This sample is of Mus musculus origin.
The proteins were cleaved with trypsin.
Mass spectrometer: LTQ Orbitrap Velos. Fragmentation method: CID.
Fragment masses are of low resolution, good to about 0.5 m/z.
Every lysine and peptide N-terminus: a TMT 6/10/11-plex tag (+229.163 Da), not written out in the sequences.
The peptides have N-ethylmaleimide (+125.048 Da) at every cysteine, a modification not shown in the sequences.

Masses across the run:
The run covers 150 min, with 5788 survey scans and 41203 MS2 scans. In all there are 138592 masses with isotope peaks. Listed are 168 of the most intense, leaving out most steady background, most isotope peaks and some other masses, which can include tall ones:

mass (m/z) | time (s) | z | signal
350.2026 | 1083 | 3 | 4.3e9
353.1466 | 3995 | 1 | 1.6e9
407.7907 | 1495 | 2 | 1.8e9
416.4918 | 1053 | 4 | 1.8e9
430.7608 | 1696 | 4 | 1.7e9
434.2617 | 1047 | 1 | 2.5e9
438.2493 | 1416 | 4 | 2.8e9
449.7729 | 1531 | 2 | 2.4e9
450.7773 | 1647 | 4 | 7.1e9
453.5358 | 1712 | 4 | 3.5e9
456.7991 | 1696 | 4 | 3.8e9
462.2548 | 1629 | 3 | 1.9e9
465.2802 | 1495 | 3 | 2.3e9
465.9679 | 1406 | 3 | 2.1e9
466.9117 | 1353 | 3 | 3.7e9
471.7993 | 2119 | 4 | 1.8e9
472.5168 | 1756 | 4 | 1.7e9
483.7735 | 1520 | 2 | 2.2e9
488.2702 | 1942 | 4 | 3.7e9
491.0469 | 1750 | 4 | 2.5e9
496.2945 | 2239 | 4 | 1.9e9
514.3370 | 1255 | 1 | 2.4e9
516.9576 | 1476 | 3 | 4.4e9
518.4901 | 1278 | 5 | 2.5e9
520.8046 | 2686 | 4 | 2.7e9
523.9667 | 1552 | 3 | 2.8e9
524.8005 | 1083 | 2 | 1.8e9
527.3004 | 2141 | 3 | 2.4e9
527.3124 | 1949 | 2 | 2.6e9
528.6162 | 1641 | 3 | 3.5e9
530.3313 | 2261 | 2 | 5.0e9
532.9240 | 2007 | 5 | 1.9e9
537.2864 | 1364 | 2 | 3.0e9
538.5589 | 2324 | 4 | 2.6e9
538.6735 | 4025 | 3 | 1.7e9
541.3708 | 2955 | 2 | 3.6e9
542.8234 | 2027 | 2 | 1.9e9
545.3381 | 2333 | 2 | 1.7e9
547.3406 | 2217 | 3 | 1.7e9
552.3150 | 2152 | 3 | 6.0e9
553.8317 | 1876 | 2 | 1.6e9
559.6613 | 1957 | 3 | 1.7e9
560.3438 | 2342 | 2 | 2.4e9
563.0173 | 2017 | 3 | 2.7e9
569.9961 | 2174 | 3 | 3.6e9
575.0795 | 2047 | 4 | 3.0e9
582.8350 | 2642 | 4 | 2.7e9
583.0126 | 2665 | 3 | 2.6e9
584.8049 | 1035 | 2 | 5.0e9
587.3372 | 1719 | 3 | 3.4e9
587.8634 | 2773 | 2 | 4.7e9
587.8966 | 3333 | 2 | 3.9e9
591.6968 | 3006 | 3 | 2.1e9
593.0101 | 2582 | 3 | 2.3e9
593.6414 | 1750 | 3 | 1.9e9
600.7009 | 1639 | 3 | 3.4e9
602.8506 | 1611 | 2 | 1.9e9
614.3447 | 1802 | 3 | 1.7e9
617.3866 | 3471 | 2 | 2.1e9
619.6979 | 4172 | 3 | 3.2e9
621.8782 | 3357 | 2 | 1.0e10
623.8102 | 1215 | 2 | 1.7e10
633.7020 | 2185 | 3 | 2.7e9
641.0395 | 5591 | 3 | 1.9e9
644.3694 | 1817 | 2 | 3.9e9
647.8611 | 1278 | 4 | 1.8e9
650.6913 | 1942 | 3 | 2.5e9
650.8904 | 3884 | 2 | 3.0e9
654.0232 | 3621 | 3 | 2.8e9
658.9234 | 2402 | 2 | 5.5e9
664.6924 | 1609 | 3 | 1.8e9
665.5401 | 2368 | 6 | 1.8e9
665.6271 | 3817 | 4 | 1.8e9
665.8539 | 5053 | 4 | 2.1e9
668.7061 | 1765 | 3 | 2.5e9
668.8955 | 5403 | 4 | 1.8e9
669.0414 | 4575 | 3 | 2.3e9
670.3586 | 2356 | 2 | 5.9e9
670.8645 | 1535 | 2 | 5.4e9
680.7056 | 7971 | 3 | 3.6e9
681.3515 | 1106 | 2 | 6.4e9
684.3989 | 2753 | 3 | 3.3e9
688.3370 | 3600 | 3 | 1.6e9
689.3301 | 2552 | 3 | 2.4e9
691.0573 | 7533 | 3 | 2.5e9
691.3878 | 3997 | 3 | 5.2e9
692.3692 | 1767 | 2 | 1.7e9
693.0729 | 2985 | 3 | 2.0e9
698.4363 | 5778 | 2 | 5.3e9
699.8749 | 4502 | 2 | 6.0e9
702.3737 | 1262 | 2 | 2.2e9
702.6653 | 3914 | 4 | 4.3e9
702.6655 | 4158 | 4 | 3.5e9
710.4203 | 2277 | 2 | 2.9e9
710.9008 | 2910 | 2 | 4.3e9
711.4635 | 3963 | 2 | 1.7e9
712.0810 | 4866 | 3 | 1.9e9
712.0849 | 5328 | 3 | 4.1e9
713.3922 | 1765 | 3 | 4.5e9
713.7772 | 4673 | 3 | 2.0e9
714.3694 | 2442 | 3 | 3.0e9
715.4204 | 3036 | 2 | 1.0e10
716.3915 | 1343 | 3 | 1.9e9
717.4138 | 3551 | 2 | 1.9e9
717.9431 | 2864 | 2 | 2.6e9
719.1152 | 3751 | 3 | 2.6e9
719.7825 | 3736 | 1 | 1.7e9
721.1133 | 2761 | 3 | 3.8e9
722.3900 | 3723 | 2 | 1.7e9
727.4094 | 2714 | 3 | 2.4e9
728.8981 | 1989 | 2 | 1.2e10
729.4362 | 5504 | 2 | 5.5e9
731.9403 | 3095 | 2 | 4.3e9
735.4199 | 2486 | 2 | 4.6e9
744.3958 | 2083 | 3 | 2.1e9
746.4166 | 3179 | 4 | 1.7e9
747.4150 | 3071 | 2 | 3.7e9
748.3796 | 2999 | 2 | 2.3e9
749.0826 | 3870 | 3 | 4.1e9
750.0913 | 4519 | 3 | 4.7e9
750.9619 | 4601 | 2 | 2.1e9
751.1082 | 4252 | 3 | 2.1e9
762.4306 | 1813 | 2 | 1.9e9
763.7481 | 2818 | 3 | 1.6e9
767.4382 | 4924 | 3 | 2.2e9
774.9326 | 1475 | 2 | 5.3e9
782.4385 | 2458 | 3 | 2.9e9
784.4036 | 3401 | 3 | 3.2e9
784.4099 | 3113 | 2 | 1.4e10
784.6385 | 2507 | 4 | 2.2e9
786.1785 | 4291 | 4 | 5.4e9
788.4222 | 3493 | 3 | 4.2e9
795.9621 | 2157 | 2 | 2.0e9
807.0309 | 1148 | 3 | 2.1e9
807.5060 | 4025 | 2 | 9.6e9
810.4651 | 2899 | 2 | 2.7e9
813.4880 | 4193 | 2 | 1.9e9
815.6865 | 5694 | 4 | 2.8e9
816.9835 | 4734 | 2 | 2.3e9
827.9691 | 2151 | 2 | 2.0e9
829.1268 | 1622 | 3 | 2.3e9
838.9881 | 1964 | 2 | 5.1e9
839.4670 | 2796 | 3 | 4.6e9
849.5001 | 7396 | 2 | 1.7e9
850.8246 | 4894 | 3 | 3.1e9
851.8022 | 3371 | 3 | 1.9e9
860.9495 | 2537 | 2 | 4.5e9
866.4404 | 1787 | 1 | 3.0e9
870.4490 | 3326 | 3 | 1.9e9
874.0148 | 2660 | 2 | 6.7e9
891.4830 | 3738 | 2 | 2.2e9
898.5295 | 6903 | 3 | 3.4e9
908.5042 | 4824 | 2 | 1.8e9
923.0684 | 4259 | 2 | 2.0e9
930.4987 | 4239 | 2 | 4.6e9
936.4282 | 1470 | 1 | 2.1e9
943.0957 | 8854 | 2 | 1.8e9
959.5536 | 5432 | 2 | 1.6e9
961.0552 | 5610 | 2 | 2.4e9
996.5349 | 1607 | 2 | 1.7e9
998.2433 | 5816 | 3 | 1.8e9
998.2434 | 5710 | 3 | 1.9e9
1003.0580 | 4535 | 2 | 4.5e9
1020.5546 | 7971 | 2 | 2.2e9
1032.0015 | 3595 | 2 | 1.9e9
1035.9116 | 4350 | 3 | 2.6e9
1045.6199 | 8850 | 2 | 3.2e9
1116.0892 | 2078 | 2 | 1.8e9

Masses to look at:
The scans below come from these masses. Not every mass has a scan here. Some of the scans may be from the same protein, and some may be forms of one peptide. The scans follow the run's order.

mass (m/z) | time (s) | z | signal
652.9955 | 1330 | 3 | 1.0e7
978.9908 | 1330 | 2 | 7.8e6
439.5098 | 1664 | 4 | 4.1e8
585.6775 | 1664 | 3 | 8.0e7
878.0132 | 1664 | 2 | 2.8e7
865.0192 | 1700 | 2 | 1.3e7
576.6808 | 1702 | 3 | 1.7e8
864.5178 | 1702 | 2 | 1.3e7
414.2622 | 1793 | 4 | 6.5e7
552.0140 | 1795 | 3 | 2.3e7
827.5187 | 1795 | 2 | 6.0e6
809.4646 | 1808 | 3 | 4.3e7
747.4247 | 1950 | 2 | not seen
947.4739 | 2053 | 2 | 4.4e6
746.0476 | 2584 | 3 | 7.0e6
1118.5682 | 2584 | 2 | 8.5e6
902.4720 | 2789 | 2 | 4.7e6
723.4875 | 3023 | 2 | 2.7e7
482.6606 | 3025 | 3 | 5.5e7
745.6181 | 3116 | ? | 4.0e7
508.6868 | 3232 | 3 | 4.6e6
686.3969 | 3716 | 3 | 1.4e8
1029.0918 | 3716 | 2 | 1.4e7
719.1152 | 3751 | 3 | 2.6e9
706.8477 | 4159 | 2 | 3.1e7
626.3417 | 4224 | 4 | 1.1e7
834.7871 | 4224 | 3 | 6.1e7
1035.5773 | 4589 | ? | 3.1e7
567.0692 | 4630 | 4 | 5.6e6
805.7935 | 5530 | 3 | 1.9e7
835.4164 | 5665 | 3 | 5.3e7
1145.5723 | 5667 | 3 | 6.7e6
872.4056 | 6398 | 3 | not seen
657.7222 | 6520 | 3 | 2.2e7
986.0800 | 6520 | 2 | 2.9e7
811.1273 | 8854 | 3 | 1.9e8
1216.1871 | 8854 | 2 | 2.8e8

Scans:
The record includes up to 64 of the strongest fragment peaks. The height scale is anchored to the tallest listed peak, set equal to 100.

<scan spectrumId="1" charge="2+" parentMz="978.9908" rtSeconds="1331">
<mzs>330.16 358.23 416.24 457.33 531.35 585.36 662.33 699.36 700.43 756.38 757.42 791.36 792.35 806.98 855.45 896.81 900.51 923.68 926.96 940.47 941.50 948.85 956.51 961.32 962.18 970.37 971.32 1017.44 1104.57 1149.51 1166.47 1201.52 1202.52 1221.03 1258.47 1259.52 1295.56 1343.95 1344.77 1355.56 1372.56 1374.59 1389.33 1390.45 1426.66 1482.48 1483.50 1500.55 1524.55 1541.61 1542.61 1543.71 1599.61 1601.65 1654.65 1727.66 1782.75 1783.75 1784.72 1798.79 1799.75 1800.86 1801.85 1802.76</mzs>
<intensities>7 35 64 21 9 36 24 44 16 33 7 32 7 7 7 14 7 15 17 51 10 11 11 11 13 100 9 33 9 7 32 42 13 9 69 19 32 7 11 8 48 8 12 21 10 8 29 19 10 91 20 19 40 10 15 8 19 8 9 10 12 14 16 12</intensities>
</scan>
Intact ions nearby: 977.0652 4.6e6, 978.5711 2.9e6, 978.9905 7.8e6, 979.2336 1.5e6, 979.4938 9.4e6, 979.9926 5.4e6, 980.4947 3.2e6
Explained peaks: 970.37 [prec-H2O++], 1541.61 [b12], 1258.47 [y11], 416.24 [y3], 940.47 [b7], 1372.56 [y12], 699.36 [b4], 1201.52 [y10], 1599.61 [y14], 585.36 [b3], 358.23 [b1], 1017.44 [y8], 756.38 [b5], 791.36 [y6], 1166.47 [b9], 1295.56 [b10], 662.33 [y5], 457.33 [b2], 1542.61 [b12 isotope], 1259.52 [y11 isotope], 1500.55 [y13], 1782.75 [b14], 700.43 [b4 isotope], 1654.65 [b13], 1202.52 [y10 isotope], 941.50 [b7 isotope], 1426.66 [b11], 1104.57 [y9], 531.35 [y4], 1482.48 [y13-H2O], 1783.75 [b14 isotope], 1355.56 [y12-NH3], 757.42 [b5 isotope], 330.16 [a1], 1149.51 [b9-NH3], 792.35 [y6 isotope]
Possible identities: {"QVQNGPSPEEMDIQR": "99%"}
Source protein: Ena/VASP-like protein (Evl, P70429)

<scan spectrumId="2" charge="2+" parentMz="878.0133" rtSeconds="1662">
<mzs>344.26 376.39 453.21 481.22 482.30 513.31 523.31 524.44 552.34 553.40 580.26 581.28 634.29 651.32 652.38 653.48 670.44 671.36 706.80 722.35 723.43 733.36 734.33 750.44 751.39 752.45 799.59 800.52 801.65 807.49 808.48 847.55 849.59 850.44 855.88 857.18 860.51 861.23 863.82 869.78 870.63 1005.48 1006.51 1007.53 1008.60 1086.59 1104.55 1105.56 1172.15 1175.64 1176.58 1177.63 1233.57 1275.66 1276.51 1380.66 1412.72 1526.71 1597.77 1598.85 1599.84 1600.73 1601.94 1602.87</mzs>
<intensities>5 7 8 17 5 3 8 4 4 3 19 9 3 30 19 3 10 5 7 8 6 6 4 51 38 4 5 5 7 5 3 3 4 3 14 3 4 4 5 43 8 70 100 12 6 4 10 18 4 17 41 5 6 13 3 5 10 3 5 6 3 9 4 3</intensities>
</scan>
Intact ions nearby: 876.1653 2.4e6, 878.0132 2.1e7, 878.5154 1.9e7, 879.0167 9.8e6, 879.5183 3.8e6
Explained peaks: 1005.48 [y6], 750.44 [b5], 869.78 [prec-NH3++], 651.32 [b4], 580.26 [b3], 1175.64 [y8], 481.22 [b2], 1104.55 [y7], 670.44 [y3], 581.28 [b3 isotope], 722.35 [a5], 523.31 [y2], 453.21 [a2], 733.36 [b5-NH3], 344.26 [b1], 807.49 [y4], 482.30 [b2 isotope], 671.36 [y3 isotope], 552.34 [a3], 734.33 [b5-NH3 isotope], 1086.59 [y7-H2O], 808.48 [y4 isotope], 847.55 [b6], 634.29 [b4-NH3]
Possible identities: {"NHVAVPTHFFK": "99%"}
Source protein: Endonuclease G, mitochondrial (Endog, O08600)

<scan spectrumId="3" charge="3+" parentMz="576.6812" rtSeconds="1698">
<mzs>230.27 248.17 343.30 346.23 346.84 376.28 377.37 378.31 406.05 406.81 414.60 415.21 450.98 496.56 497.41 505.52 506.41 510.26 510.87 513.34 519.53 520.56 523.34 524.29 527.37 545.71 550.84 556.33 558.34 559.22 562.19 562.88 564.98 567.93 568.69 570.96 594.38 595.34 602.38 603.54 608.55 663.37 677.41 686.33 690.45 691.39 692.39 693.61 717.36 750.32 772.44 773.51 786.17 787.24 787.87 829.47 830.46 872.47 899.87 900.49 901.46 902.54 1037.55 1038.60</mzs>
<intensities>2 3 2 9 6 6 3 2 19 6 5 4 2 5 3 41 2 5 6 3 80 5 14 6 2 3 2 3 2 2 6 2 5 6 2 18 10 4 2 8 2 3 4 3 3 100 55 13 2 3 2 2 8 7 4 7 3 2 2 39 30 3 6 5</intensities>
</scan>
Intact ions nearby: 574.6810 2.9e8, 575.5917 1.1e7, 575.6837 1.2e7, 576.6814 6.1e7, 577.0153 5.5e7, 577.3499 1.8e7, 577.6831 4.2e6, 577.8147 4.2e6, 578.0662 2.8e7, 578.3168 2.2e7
Explained peaks: 691.39 [y4], 519.53 [b9++], 692.39 [y4 isotope], 900.49 [b8], 406.05 [y10+++ or b7-H2O++], 570.96 [prec-H2O+++], 523.34 [y2], 594.38 [y3], 346.23 [y4++], 829.47 [b7], 1037.55 [b9], 524.29 [y2 isotope], 376.28 [y1], 567.93 [b10++], 1038.60 [b9 isotope], 595.34 [y3 isotope], 830.46 [b7 isotope], 513.34 [b3], 772.44 [b6], 343.30 [b1]
Possible identities: {"IAVTGTGAHPAFK": "99%"}
Source protein: Glutathione peroxidase 7 (Gpx7, Q99LJ6)

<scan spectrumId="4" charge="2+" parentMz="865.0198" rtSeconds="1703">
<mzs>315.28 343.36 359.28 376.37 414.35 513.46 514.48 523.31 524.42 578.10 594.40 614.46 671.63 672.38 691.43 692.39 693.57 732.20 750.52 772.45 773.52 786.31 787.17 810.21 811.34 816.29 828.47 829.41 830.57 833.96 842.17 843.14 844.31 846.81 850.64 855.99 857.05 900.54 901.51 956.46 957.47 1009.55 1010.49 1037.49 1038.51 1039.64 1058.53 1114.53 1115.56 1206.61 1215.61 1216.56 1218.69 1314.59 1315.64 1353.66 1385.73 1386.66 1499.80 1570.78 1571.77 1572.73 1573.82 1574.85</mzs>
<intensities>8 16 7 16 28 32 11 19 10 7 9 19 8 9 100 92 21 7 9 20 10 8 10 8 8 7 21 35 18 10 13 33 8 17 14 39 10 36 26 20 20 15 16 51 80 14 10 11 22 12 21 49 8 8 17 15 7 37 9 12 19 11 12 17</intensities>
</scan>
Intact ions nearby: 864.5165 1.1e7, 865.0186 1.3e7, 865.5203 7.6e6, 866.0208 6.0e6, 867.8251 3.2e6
Explained peaks: 691.43 [y4], 1037.49 [b9], 900.54 [b8], 829.41 [b7], 513.46 [b3], 414.35 [b2], 901.51 [b8 isotope], 1215.61 [y10], 828.47 [y5], 956.46 [y7], 772.45 [b6], 523.31 [y2], 614.46 [b4], 830.57 [b7 isotope], 376.37 [y1], 343.36 [b1], 1009.55 [a9], 1114.53 [y9], 514.48 [b3 isotope], 773.52 [b6 isotope], 594.40 [y3], 671.63 [b5], 315.28 [a1], 1314.59 [y11], 359.28 [y1-NH3], 1385.73 [y12]
Possible identities: {"IAVTGTGAHPAFK via the M+1 peak": "99%"}
Source protein: Glutathione peroxidase 7 (Gpx7, Q99LJ6)

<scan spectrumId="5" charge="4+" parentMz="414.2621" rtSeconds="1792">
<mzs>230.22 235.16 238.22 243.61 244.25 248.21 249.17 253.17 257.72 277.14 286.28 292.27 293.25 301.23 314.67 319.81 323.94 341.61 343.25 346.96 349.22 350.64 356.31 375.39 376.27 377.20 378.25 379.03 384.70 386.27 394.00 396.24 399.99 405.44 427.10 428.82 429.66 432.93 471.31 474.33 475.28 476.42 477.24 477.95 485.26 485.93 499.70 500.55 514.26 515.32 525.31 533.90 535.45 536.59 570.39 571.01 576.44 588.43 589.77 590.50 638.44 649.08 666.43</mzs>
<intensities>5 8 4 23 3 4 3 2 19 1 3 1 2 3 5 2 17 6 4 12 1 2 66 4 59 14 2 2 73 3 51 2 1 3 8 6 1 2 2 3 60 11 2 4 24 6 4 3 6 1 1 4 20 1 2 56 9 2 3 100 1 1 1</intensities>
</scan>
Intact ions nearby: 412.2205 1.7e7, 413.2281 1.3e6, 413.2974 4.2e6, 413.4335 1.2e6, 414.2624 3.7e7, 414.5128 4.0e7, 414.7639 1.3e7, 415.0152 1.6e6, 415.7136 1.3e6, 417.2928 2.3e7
Explained peaks: 590.50 [b8++], 356.31 [b7+++], 475.28 [y2], 376.27 [y1], 571.01 [y8++], 394.00 [b8+++], 485.26 [b6++], 535.45 [y7++], 257.72 [b2++], 323.94 [b6+++], 476.42 [y2 isotope], 514.26 [b2], 428.82 [b5++], 533.90 [b7++], 477.95 [y6++], 588.43 [y3], 515.32 [b2 isotope]
Possible identities: {"FHADRIPIVK": "99%"}
Source protein: Beta-1,3-glucosyltransferase (B3glct, Q8BHT6)

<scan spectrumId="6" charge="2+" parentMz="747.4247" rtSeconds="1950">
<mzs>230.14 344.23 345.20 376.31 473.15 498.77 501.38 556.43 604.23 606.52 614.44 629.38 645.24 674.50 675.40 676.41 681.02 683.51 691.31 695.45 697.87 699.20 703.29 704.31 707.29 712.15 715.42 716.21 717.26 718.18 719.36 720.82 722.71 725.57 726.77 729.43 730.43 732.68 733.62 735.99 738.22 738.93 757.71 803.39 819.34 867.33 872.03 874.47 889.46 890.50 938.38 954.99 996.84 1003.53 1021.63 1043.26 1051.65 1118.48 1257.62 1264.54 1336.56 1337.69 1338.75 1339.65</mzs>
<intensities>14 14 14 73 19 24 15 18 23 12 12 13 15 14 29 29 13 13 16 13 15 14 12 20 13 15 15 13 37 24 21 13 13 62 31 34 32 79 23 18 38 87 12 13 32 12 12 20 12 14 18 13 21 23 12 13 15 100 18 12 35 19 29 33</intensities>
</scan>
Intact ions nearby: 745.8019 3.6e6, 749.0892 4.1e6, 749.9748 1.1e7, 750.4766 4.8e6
Explained peaks: 1118.48 [b8], 376.31 [y1], 738.22 [prec-H2O++], 729.43 [y5-NH3], 819.34 [b5], 675.40 [y4], 604.23 [y3], 1003.53 [b7], 874.47 [y6], 473.15 [b2], 890.50 [b6], 1021.63 [y7]
Possible identities: {"DQFQAALDK": "95%"}
Source protein: Complement C4-A (C4a, A0AAQ4VMX2) (or a close relative)

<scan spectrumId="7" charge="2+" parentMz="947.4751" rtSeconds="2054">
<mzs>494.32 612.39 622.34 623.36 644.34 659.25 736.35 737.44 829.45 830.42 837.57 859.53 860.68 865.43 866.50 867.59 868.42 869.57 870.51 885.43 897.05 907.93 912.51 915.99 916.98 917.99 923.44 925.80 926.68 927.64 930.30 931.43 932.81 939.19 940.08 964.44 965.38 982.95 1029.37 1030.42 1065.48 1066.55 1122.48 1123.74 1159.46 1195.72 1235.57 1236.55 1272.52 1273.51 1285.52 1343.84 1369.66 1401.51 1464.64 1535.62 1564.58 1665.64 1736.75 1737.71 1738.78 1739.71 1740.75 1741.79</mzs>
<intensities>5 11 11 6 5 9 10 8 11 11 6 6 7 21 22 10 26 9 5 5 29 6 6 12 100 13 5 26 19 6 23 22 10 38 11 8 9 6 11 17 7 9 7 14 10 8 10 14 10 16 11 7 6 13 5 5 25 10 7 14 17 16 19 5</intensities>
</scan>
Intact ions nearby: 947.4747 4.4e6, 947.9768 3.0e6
Explained peaks: 939.19 [prec-NH3++], 930.30 [y8], 865.43 [b5], 1029.37 [y9], 829.45 [y7], 622.34 [b3], 1272.52 [y11], 736.35 [b4], 1235.57 [b9], 659.25 [y5], 964.44 [b6], 1122.48 [b8], 1065.48 [b7], 912.51 [y8-H2O], 494.32 [b2]
Possible identities: {"TYQNEVTGLCAQGR": "99%"}
Source protein: Nesprin-1 (Syne1, A0A1L1STC6)

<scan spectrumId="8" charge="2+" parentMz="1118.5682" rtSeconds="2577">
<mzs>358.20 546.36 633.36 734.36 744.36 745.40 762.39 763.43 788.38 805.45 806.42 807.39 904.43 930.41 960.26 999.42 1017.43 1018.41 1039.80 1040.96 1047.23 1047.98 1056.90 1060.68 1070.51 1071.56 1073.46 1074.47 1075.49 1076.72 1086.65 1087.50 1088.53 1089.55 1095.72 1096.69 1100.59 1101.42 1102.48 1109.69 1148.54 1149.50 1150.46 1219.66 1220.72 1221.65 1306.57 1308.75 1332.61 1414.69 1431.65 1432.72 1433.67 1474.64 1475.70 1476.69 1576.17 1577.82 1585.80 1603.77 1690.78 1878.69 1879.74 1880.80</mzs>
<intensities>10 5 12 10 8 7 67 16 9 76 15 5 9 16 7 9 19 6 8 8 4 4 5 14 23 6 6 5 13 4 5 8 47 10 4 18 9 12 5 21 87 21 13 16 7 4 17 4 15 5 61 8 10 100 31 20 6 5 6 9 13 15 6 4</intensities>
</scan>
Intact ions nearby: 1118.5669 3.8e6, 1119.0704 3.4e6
Explained peaks: 1474.64 [y15], 1148.54 [y11], 805.45 [y8], 762.39 [b5], 1431.65 [b12], 1088.53 [b9], 1475.70 [y15 isotope], 1070.51 [b9-H2O], 1109.69 [prec-H2O++], 1149.50 [y11 isotope], 1017.43 [b8], 1306.57 [y13], 763.43 [b5 isotope], 930.41 [b7], 1219.66 [y12], 806.42 [y8 isotope], 1332.61 [b11], 1690.78 [y17], 633.36 [b4], 1089.55 [b9 isotope], 358.20 [b1], 734.36 [a5], 904.43 [y9], 1603.77 [y16], 788.38 [y8-NH3], 999.42 [b8-H2O], 1432.72 [b12 isotope], 744.36 [b5-H2O], 1220.72 [y12 isotope], 1018.41 [b8 isotope], 1585.80 [y16-H2O], 546.36 [b3], 1414.69 [b12-NH3]
Possible identities: {"QSTSEPASAPFVPFSGGGQR": "90%"}
Source protein: Tether containing UBX domain for GLUT4 (Aspscr1, Q8VBT9)

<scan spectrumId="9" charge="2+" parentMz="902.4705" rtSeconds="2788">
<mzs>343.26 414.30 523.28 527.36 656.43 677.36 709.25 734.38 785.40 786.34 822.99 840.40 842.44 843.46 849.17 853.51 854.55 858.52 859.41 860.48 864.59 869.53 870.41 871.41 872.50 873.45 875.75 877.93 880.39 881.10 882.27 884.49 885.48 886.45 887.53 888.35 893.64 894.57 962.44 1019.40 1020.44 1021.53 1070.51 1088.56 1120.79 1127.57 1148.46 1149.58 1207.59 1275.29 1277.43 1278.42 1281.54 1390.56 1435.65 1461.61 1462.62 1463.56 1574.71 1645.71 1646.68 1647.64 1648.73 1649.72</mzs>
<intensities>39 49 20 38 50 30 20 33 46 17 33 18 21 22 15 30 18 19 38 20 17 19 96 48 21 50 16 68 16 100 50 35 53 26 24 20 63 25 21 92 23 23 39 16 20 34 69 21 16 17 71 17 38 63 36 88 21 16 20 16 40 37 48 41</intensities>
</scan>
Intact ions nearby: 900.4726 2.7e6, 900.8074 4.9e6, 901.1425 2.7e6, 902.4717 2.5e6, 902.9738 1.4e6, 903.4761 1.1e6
Explained peaks: 1019.40 [y10], 1461.61 [y14], 1277.43 [y12], 1148.46 [y11], 1390.56 [y13], 893.64 [prec-H2O++], 656.43 [b4], 414.30 [b2], 785.40 [b5], 343.26 [b1], 1070.51 [b7], 527.36 [b3], 1281.54 [b10], 1435.65 [b12], 1127.57 [b8], 734.38 [y8], 677.36 [y7], 1020.44 [y10 isotope], 842.44 [b6], 962.44 [y9], 1462.62 [y14 isotope], 1149.58 [y11 isotope], 523.28 [y5], 1278.42 [y12 isotope], 786.34 [b5 isotope]
Possible identities: {"LALEEGCGPGPGPPR": "99%"}
Source protein: E3 ubiquitin-protein ligase TRIM47 (Trim47, Q8C0E3)

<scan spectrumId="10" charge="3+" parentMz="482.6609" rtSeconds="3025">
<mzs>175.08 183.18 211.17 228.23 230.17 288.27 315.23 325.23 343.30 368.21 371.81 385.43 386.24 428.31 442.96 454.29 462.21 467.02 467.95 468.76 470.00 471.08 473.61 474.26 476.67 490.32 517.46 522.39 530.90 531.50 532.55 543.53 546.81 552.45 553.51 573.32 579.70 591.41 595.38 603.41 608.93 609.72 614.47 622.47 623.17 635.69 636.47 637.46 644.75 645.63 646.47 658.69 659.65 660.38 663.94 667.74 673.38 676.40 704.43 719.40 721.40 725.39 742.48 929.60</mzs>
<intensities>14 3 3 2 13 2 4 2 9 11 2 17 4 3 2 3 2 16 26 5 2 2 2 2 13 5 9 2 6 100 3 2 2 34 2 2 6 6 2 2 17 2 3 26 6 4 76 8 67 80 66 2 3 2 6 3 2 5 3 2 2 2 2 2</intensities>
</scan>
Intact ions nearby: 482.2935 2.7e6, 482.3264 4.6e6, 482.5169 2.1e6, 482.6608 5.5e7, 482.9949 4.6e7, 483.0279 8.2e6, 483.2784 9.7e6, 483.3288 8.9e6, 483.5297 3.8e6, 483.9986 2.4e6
Explained peaks: 531.50 [b5++], 636.47 [b7++], 552.45 [y7++], 385.43 [y3], 175.08 [y1], 476.67 [prec-H2O+++], 368.21 [y3-NH3], 343.30 [b1], 591.41 [b3], 490.32 [b2], 315.23 [a1], 386.24 [y3 isotope], 428.31 [y5++], 704.43 [b4]
Possible identities: {"IFTLKPLR": "99%"}
Source protein: Nucleoporin SEH1 (Seh1l, Q8R2U0)

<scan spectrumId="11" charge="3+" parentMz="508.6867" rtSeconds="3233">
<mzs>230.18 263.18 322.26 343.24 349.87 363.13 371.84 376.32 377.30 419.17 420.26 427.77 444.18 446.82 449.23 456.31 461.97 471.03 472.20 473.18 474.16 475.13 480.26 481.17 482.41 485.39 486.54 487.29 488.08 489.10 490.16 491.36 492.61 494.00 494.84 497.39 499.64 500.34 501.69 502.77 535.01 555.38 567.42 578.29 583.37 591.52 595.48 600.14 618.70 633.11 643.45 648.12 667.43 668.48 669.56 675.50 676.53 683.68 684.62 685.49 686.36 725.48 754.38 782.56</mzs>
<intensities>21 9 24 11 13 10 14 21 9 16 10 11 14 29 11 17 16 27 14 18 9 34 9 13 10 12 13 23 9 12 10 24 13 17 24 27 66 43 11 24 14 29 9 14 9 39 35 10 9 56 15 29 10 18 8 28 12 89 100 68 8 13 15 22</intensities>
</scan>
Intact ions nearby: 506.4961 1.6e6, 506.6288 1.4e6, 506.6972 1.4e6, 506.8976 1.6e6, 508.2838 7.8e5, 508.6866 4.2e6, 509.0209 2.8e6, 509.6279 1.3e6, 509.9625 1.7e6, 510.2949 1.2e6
Explained peaks: 591.52 [y8++], 555.38 [b3], 675.50 [b8++], 782.56 [b5], 668.48 [b4], 456.31 [b2], 371.84 [y4++], 535.01 [y7++], 485.39 [y6++], 343.24 [b1], 669.56 [b4 isotope]
Possible identities: {"LLVLNPIKR": "99%"}
Source protein: Serine/threonine-protein kinase MARK1 (Mark1, Q8VHJ5)

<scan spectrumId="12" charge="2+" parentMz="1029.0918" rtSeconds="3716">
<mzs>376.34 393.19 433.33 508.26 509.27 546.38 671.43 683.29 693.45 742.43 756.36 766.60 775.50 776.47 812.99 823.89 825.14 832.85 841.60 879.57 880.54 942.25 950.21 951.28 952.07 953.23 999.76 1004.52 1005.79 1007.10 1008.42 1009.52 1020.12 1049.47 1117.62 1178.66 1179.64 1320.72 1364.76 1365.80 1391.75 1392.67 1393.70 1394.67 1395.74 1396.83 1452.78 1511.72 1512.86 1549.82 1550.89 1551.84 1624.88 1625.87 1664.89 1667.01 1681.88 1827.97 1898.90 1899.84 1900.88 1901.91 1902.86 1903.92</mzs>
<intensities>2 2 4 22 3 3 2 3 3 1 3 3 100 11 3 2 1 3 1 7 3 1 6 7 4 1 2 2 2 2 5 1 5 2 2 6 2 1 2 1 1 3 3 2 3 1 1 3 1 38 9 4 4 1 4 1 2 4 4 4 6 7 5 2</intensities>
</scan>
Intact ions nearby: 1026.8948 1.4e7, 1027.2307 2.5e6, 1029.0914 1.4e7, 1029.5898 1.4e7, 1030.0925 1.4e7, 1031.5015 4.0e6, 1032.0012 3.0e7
Explained peaks: 775.50 [y9++], 1549.82 [y9], 508.26 [b2], 1550.89 [y9 isotope], 879.57 [y5], 1178.66 [b6], 1008.42 [y6], 1020.12 [prec-H2O++], 433.33 [y2], 1624.88 [b9], 1511.72 [b8], 509.27 [b2 isotope], 693.45 [y4], 756.36 [b8++], 880.54 [y5 isotope], 766.60 [y9-H2O++], 812.99 [b9++], 546.38 [y3], 393.19 [b1], 1179.64 [b6 isotope], 376.34 [y1], 1681.88 [b10], 1364.76 [b7], 1009.52 [y6 isotope], 1512.86 [b8 isotope], 1625.87 [b9 isotope]
Possible identities: {"YDPSKEWFLGK": "99%"}
Source protein: Beta-1,3-glucosyltransferase (B3glct, Q8BHT6)

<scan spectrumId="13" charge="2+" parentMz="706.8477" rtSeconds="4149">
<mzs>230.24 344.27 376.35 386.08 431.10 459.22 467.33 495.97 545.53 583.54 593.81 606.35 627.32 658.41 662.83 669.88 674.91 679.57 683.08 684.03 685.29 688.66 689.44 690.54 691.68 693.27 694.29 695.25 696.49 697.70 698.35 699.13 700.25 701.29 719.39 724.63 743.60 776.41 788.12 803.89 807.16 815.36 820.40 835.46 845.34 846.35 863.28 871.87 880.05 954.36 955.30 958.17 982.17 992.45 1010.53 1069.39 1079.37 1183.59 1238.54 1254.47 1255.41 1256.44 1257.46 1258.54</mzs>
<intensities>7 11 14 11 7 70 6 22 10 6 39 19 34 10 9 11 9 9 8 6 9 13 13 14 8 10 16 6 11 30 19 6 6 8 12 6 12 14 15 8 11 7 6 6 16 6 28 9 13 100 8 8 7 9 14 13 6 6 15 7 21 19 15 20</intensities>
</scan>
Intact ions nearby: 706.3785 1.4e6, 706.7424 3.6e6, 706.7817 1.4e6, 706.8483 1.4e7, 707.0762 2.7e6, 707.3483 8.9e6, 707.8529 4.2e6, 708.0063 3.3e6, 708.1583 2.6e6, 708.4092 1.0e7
Explained peaks: 954.36 [y7], 459.22 [b2], 697.70 [prec-H2O++], 863.28 [b6], 606.35 [b3], 845.34 [b6-H2O], 694.29 [y5], 1238.54 [b8], 776.41 [b5], 1010.53 [b7], 1069.39 [y8], 719.39 [b4], 386.08 [y2-NH3], 344.27 [b1], 992.45 [b7-H2O], 701.29 [b4-H2O], 955.30 [y7 isotope], 431.10 [a2], 695.25 [y5 isotope], 835.46 [a6]
Possible identities: {"NDFLGSFCR": "99%"}
Source protein: Sphingomyelin phosphodiesterase 4 (Smpd4, Q6ZPR5)

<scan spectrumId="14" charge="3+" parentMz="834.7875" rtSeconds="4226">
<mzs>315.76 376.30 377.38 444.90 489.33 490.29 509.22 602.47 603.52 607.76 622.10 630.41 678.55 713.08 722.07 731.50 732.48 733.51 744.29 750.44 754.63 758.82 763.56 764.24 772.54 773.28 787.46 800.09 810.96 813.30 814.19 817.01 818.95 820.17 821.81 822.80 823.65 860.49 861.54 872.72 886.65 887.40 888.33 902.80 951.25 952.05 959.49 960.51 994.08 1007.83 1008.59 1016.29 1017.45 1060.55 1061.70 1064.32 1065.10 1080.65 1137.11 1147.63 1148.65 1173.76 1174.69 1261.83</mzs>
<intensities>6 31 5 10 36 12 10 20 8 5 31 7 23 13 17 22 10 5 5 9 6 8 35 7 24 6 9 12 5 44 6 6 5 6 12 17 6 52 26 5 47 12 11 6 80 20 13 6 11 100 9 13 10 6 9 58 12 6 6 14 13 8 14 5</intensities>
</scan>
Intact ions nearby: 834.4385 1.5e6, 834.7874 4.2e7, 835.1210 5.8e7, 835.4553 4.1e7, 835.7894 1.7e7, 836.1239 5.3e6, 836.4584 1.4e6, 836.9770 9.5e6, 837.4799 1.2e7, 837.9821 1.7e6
Explained peaks: 1007.83 [b15++], 951.25 [b14++], 1064.32 [b16++], 860.49 [y5], 886.65 [b13++], 489.33 [y2], 763.56 [b11-H2O++], 376.30 [y1], 622.10 [b8++], 861.54 [y5 isotope], 772.54 [b11++], 678.55 [b9++], 731.50 [y4], 602.47 [y3], 722.07 [b10++], 1147.63 [y8], 959.49 [y6], 713.08 [b10-H2O++], 1016.29 [b6], 821.81 [b12++], 490.29 [y2 isotope], 732.48 [y4 isotope], 1017.45 [b6 isotope], 444.90 [b5++], 603.52 [y3 isotope], 630.41 [b3], 315.76 [b3++], 1060.55 [y7], 960.51 [y6 isotope], 872.72 [y13++], 744.29 [y11++], 377.38 [y1 isotope]
Possible identities: {"ERDEEQPELSTVEELIK": "99%"}
Source protein: Phospholipid transfer protein C2CD2L (C2cd2l, Q80X80)

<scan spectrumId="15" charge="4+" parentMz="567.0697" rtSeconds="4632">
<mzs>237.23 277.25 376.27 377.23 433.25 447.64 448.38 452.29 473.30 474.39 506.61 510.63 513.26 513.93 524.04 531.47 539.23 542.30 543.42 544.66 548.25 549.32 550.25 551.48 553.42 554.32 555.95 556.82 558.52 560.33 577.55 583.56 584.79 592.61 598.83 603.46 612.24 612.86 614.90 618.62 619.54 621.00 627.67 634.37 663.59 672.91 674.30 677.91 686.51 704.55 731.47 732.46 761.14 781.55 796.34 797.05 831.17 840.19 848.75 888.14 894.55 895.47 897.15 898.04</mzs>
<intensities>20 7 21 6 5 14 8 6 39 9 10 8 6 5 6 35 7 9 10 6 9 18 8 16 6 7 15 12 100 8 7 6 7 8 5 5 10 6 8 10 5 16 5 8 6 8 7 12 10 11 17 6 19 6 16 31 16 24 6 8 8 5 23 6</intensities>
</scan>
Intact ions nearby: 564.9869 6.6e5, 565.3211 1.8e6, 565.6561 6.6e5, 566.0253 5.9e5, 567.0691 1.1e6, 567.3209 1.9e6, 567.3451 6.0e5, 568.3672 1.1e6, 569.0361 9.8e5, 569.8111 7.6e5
Explained peaks: 473.30 [y2], 840.19 [b14++], 897.15 [b15++], 376.27 [y1], 237.23 [y2++], 761.14 [b12++], 731.47 [b5], 831.17 [b14-H2O++], 621.00 [y10++], 796.34 [b13++], 704.55 [b11++], 543.42 [b3-H2O], 686.51 [y11++], 474.39 [y2 isotope], 542.30 [y8++], 592.61 [b9++], 894.55 [b6], 577.55 [y9++], 674.30 [y4], 377.23 [y1 isotope], 732.46 [b5 isotope], 895.47 [b6 isotope]
Possible identities: {"ALFGLYMSASHIASNPK": "99%"}
Source protein: ER membrane protein complex subunit 2 (Emc2, Q9CRD2)

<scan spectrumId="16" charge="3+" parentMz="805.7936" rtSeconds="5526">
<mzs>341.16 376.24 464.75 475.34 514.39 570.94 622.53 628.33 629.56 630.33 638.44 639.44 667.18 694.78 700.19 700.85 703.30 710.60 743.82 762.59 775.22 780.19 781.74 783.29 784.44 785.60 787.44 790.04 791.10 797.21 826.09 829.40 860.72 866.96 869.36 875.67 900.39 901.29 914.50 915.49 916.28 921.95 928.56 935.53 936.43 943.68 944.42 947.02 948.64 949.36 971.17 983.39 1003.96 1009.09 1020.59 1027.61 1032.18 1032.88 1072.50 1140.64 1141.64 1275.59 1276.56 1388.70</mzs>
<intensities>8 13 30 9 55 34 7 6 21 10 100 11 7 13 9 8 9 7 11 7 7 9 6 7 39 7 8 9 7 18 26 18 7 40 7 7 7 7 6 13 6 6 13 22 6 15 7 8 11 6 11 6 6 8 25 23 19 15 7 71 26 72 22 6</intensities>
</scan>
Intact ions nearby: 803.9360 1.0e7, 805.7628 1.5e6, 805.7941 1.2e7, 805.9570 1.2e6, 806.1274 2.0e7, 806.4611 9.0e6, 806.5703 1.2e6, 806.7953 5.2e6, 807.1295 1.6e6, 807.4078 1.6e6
Explained peaks: 638.44 [y3], 1275.59 [y9], 1140.64 [b10], 514.39 [b9++ or b4], 570.94 [b10++], 464.75 [b8++], 1141.64 [b10 isotope], 1020.59 [b18++ or y17-H2O++], 1027.61 [b9], 935.53 [y6], 1276.56 [y9 isotope], 629.56 [y9-H2O++], 829.40 [b7], 694.78 [y10++], 376.24 [y1], 928.56 [b8], 971.17 [b17++ or y16-H2O++], 639.44 [y3 isotope], 475.34 [y2], 1388.70 [y10], 936.43 [y6 isotope]
Possible identities: {"GAVGLSDVVIPENPEAYVK": "99%"}
Source protein: Nesprin-1 (Syne1, A0A1L1STC6)

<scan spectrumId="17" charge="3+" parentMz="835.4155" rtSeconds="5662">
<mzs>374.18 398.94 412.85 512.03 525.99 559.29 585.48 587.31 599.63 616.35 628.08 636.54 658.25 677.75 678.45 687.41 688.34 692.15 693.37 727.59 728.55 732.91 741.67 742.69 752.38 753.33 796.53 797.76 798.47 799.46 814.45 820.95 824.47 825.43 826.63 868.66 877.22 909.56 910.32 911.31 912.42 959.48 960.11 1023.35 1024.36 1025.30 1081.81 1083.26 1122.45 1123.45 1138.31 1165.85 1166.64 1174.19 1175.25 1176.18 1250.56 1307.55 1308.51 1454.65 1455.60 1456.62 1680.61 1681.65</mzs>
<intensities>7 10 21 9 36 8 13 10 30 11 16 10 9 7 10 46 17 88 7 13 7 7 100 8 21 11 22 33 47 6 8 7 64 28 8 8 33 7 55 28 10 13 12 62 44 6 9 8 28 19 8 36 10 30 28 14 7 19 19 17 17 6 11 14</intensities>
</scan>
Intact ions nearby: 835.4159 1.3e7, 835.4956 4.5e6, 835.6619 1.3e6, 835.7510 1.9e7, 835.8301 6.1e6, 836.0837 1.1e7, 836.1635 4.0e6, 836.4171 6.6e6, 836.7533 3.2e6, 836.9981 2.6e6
Explained peaks: 741.67 [b11++], 692.15 [b10++], 824.47 [b5], 1023.35 [y8], 910.32 [y7], 687.41 [b4], 1024.36 [y8 isotope], 1165.85 [b18++], 525.99 [b7++], 797.76 [b12++], 877.22 [b14++], 599.63 [b8++], 911.31 [y7 isotope], 825.43 [b5 isotope], 1122.45 [y9], 412.85 [b5++], 752.38 [y5], 1308.51 [y11 isotope], 1307.55 [y11], 1123.45 [y9 isotope], 688.34 [b4 isotope], 1454.65 [y12], 1455.60 [y12 isotope], 628.08 [b9++], 1681.65 [y14 isotope], 727.59 [y12++], 753.33 [y5 isotope], 616.35 [b3], 1680.61 [y14], 909.56 [y15++], 1250.56 [y10]
Possible identities: {"VTWAHPEFGQVLASCSFDR": "99%"}
Source protein: Nucleoporin SEH1 (Seh1l, Q8R2U0)

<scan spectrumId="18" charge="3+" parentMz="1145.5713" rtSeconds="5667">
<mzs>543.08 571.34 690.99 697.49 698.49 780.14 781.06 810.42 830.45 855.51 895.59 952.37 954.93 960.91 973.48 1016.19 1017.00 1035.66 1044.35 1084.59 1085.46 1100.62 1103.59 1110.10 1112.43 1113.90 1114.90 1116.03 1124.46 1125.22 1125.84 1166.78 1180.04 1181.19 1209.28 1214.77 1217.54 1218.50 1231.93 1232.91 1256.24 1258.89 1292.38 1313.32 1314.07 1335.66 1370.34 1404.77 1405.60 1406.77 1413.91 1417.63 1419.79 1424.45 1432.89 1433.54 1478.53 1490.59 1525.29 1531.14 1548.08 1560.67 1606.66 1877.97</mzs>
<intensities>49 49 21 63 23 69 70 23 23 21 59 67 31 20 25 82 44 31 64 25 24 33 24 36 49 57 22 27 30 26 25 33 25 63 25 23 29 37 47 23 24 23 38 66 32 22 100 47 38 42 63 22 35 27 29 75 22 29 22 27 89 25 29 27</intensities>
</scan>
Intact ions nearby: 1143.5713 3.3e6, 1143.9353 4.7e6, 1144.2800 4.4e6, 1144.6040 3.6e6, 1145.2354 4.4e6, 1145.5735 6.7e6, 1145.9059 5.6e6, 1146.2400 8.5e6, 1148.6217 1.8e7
Explained peaks: 1016.19 [b15++], 952.37 [b14++], 1313.32 [b20++], 1044.35 [b16++], 697.49 [y4], 895.59 [b13++], 571.34 [b3], 1404.77 [y10], 1231.93 [b19++], 1405.60 [y10 isotope], 1110.10 [b17++], 1035.66 [b16-H2O++], 1490.59 [y23++], 1432.89 [y22++], 973.48 [y6], 1084.59 [y7-H2O], 1214.77 [b8], 810.42 [y5], 698.49 [y4 isotope]
Possible identities: {"LLDRN[Deamidated]QDETEDTELQGMNEYLSSFK": "60%", "LLDRNQ[Deamidated]DETEDTELQGMNEYLSSFK": "30%"}
The peaks do not settle the modification site.
Source protein: Chromodomain-helicase-DNA-binding protein 4 (Chd4, Q6PDQ2)

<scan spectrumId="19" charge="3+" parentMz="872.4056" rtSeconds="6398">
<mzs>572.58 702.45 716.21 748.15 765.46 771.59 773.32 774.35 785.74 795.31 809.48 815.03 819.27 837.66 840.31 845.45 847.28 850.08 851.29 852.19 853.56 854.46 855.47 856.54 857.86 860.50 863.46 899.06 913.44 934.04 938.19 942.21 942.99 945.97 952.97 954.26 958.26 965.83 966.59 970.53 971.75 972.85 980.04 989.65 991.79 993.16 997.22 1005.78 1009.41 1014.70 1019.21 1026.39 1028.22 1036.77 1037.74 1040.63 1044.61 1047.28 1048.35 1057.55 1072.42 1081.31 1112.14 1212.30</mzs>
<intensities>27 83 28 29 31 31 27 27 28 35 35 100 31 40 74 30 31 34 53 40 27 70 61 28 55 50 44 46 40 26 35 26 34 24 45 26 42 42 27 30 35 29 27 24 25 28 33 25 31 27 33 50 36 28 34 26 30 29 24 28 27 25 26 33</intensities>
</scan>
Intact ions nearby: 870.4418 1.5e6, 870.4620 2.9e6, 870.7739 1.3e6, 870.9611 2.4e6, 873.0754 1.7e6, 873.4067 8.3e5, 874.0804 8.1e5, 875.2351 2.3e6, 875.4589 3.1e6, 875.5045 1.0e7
Explained peaks: 702.45 [b10++], 1026.39 [y8], 863.46 [y7], 795.31 [b11++], 748.15 [y6]
Possible identities: {"SPETQQMLQMWYDLDEESR": "90%"}
Source protein: DNA-directed RNA polymerase I subunit RPA1 (Polr1a, O35134)

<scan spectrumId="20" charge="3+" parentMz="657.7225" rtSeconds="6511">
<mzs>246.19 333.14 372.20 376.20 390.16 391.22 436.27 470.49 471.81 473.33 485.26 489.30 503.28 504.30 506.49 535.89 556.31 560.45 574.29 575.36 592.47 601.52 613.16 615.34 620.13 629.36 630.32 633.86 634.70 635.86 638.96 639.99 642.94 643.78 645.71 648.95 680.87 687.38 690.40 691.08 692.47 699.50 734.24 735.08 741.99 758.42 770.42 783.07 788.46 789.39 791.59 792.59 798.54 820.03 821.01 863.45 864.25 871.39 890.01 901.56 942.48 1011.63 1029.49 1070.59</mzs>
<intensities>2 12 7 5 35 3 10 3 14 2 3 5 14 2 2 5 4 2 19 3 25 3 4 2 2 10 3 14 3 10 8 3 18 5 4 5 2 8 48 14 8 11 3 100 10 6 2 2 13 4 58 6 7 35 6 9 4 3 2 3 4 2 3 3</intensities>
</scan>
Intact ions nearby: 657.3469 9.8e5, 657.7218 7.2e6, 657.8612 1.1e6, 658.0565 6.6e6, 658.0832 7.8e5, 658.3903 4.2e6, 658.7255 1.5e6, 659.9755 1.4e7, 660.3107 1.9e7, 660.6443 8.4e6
Explained peaks: 735.08 [b12++], 791.59 [b13++], 690.40 [b11-H2O++], 820.03 [b14++], 390.16 [y4], 592.47 [b9++], 574.29 [y6], 642.94 [b10++], 471.81 [b7++], 503.28 [y5], 633.86 [b10-H2O++], 788.46 [y8], 333.14 [y3], 699.50 [b11++], 436.27 [b6++], 863.45 [b15++], 687.38 [y7], 372.20 [y4-H2O], 758.42 [b5], 535.89 [b8++], 556.31 [y6-H2O], 789.39 [y8 isotope], 942.48 [b7], 1070.59 [b8], 1029.49 [y10], 871.39 [b6], 901.56 [y9], 391.22 [y4 isotope], 575.36 [y6 isotope], 485.26 [y5-H2O], 504.30 [y5 isotope], 246.19 [y2], 770.42 [y8-H2O]
Possible identities: {"LSEAQLAQLTLALGSAR": "99%"}
Source protein: Sphingomyelin phosphodiesterase 4 (Smpd4, Q6ZPR5)

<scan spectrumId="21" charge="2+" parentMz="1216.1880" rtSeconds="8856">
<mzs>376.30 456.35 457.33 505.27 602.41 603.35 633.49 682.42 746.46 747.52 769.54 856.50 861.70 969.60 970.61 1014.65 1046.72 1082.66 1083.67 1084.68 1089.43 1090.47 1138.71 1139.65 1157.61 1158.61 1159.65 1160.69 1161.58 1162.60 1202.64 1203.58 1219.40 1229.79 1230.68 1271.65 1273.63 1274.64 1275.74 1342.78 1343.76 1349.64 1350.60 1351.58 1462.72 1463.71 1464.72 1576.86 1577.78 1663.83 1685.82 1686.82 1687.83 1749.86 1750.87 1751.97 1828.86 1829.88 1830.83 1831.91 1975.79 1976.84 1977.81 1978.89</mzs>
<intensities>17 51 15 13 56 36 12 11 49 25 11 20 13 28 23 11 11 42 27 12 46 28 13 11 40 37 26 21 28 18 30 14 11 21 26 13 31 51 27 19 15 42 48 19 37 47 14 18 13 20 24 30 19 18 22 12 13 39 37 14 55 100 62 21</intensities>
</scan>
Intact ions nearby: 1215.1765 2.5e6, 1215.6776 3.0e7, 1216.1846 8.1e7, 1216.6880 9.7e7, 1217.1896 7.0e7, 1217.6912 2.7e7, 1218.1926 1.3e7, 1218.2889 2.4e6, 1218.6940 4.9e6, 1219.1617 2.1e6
Explained peaks: 456.35 [b2], 746.46 [y4], 1089.43 [y6], 1082.66 [b8], 1349.64 [y8], 1462.72 [y9], 1202.64 [y7], 1686.82 [b12 isotope], 969.60 [b7], 1090.47 [y6 isotope], 1083.67 [b8 isotope], 747.52 [y4 isotope], 1685.82 [b12], 1750.87 [y12 isotope], 1229.79 [b9], 856.50 [b6], 1342.78 [b10], 1749.86 [y12], 376.30 [y1], 1343.76 [b10 isotope], 457.33 [b2 isotope], 1203.58 [y7 isotope], 505.27 [y2], 633.49 [y3], 682.42 [b4], 769.54 [b5]
Possible identities: {"ILPESSILFLCDLQEK": "99%"}
Source protein: Isochorismatase domain-containing protein 2A (Isoc2a, P85094)

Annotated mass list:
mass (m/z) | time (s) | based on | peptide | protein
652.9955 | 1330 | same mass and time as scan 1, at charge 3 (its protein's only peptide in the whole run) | QVQNGPSPEEMDIQR | Evl (rests on one peptide)
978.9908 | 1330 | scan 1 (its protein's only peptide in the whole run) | QVQNGPSPEEMDIQR | Evl (rests on one peptide)
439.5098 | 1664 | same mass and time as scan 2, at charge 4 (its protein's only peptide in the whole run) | NHVAVPTHFFK | Endog (rests on one peptide)
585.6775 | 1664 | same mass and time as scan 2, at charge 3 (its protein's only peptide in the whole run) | NHVAVPTHFFK | Endog (rests on one peptide)
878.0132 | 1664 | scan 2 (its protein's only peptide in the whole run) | NHVAVPTHFFK | Endog (rests on one peptide)
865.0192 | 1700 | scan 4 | IAVTGTGAHPAFK via the M+1 peak | Gpx7
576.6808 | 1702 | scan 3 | IAVTGTGAHPAFK | Gpx7
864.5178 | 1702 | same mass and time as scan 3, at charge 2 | IAVTGTGAHPAFK | Gpx7
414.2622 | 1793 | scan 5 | FHADRIPIVK | B3glct
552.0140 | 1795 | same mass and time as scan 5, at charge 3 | FHADRIPIVK | B3glct
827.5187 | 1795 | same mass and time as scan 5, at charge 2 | FHADRIPIVK | B3glct
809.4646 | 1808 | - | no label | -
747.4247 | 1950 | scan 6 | DQFQAALDK | C4a (or a close relative)
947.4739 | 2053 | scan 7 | TYQNEVTGLCAQGR | Syne1
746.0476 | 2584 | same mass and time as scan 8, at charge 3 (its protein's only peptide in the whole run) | QSTSEPASAPFVPFSGGGQR | Aspscr1 (rests on one peptide)
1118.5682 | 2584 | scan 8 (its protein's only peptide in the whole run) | QSTSEPASAPFVPFSGGGQR | Aspscr1 (rests on one peptide)
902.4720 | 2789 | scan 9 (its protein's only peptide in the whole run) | LALEEGCGPGPGPPR | Trim47 (rests on one peptide)
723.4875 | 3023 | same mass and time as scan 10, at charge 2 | IFTLKPLR | Seh1l
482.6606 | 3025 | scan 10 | IFTLKPLR | Seh1l
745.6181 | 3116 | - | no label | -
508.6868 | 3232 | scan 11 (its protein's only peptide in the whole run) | LLVLNPIKR | Mark1 (rests on one peptide)
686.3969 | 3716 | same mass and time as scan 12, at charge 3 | YDPSKEWFLGK | B3glct
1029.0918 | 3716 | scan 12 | YDPSKEWFLGK | B3glct
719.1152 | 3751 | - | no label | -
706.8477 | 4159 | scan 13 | NDFLGSFCR | Smpd4
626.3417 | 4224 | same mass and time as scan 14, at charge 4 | ERDEEQPELSTVEELIK | C2cd2l
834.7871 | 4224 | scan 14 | ERDEEQPELSTVEELIK | C2cd2l
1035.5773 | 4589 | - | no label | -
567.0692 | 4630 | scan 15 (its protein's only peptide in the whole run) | ALFGLYMSASHIASNPK | Emc2 (rests on one peptide)
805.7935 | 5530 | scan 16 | GAVGLSDVVIPENPEAYVK | Syne1
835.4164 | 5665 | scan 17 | VTWAHPEFGQVLASCSFDR | Seh1l
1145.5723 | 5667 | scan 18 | LLDRN[Deamidated]QDETEDTELQGMNEYLSSFK (site uncertain) | Chd4
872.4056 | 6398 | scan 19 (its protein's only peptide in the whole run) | SPETQQMLQMWYDLDEESR | Polr1a (rests on one peptide)
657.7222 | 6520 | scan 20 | LSEAQLAQLTLALGSAR | Smpd4
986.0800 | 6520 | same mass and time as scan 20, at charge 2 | LSEAQLAQLTLALGSAR | Smpd4
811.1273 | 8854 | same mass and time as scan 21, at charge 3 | ILPESSILFLCDLQEK | Isoc2a
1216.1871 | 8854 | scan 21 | ILPESSILFLCDLQEK | Isoc2a

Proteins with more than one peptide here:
- Scans 5 and 12: 2 peptides of Beta-1,3-glucosyltransferase (B3glct, Q8BHT6). These scans cover residues 140-150 and 270-279 of its 489 residues.
- Scans 7 and 16: 2 peptides of Nesprin-1 (Syne1, A0A1L1STC6). These scans cover residues 4493-4506 and 8300-8318 of its 8799 residues.
- Scans 10 and 17: 2 peptides of Nucleoporin SEH1 (Seh1l, Q8R2U0). These scans cover residues 63-81 and 247-254 of its 360 residues.
- Scans 13 and 20: 2 peptides of Sphingomyelin phosphodiesterase 4 (Smpd4, Q6ZPR5). These scans cover residues 628-644 and 726-734 of its 823 residues.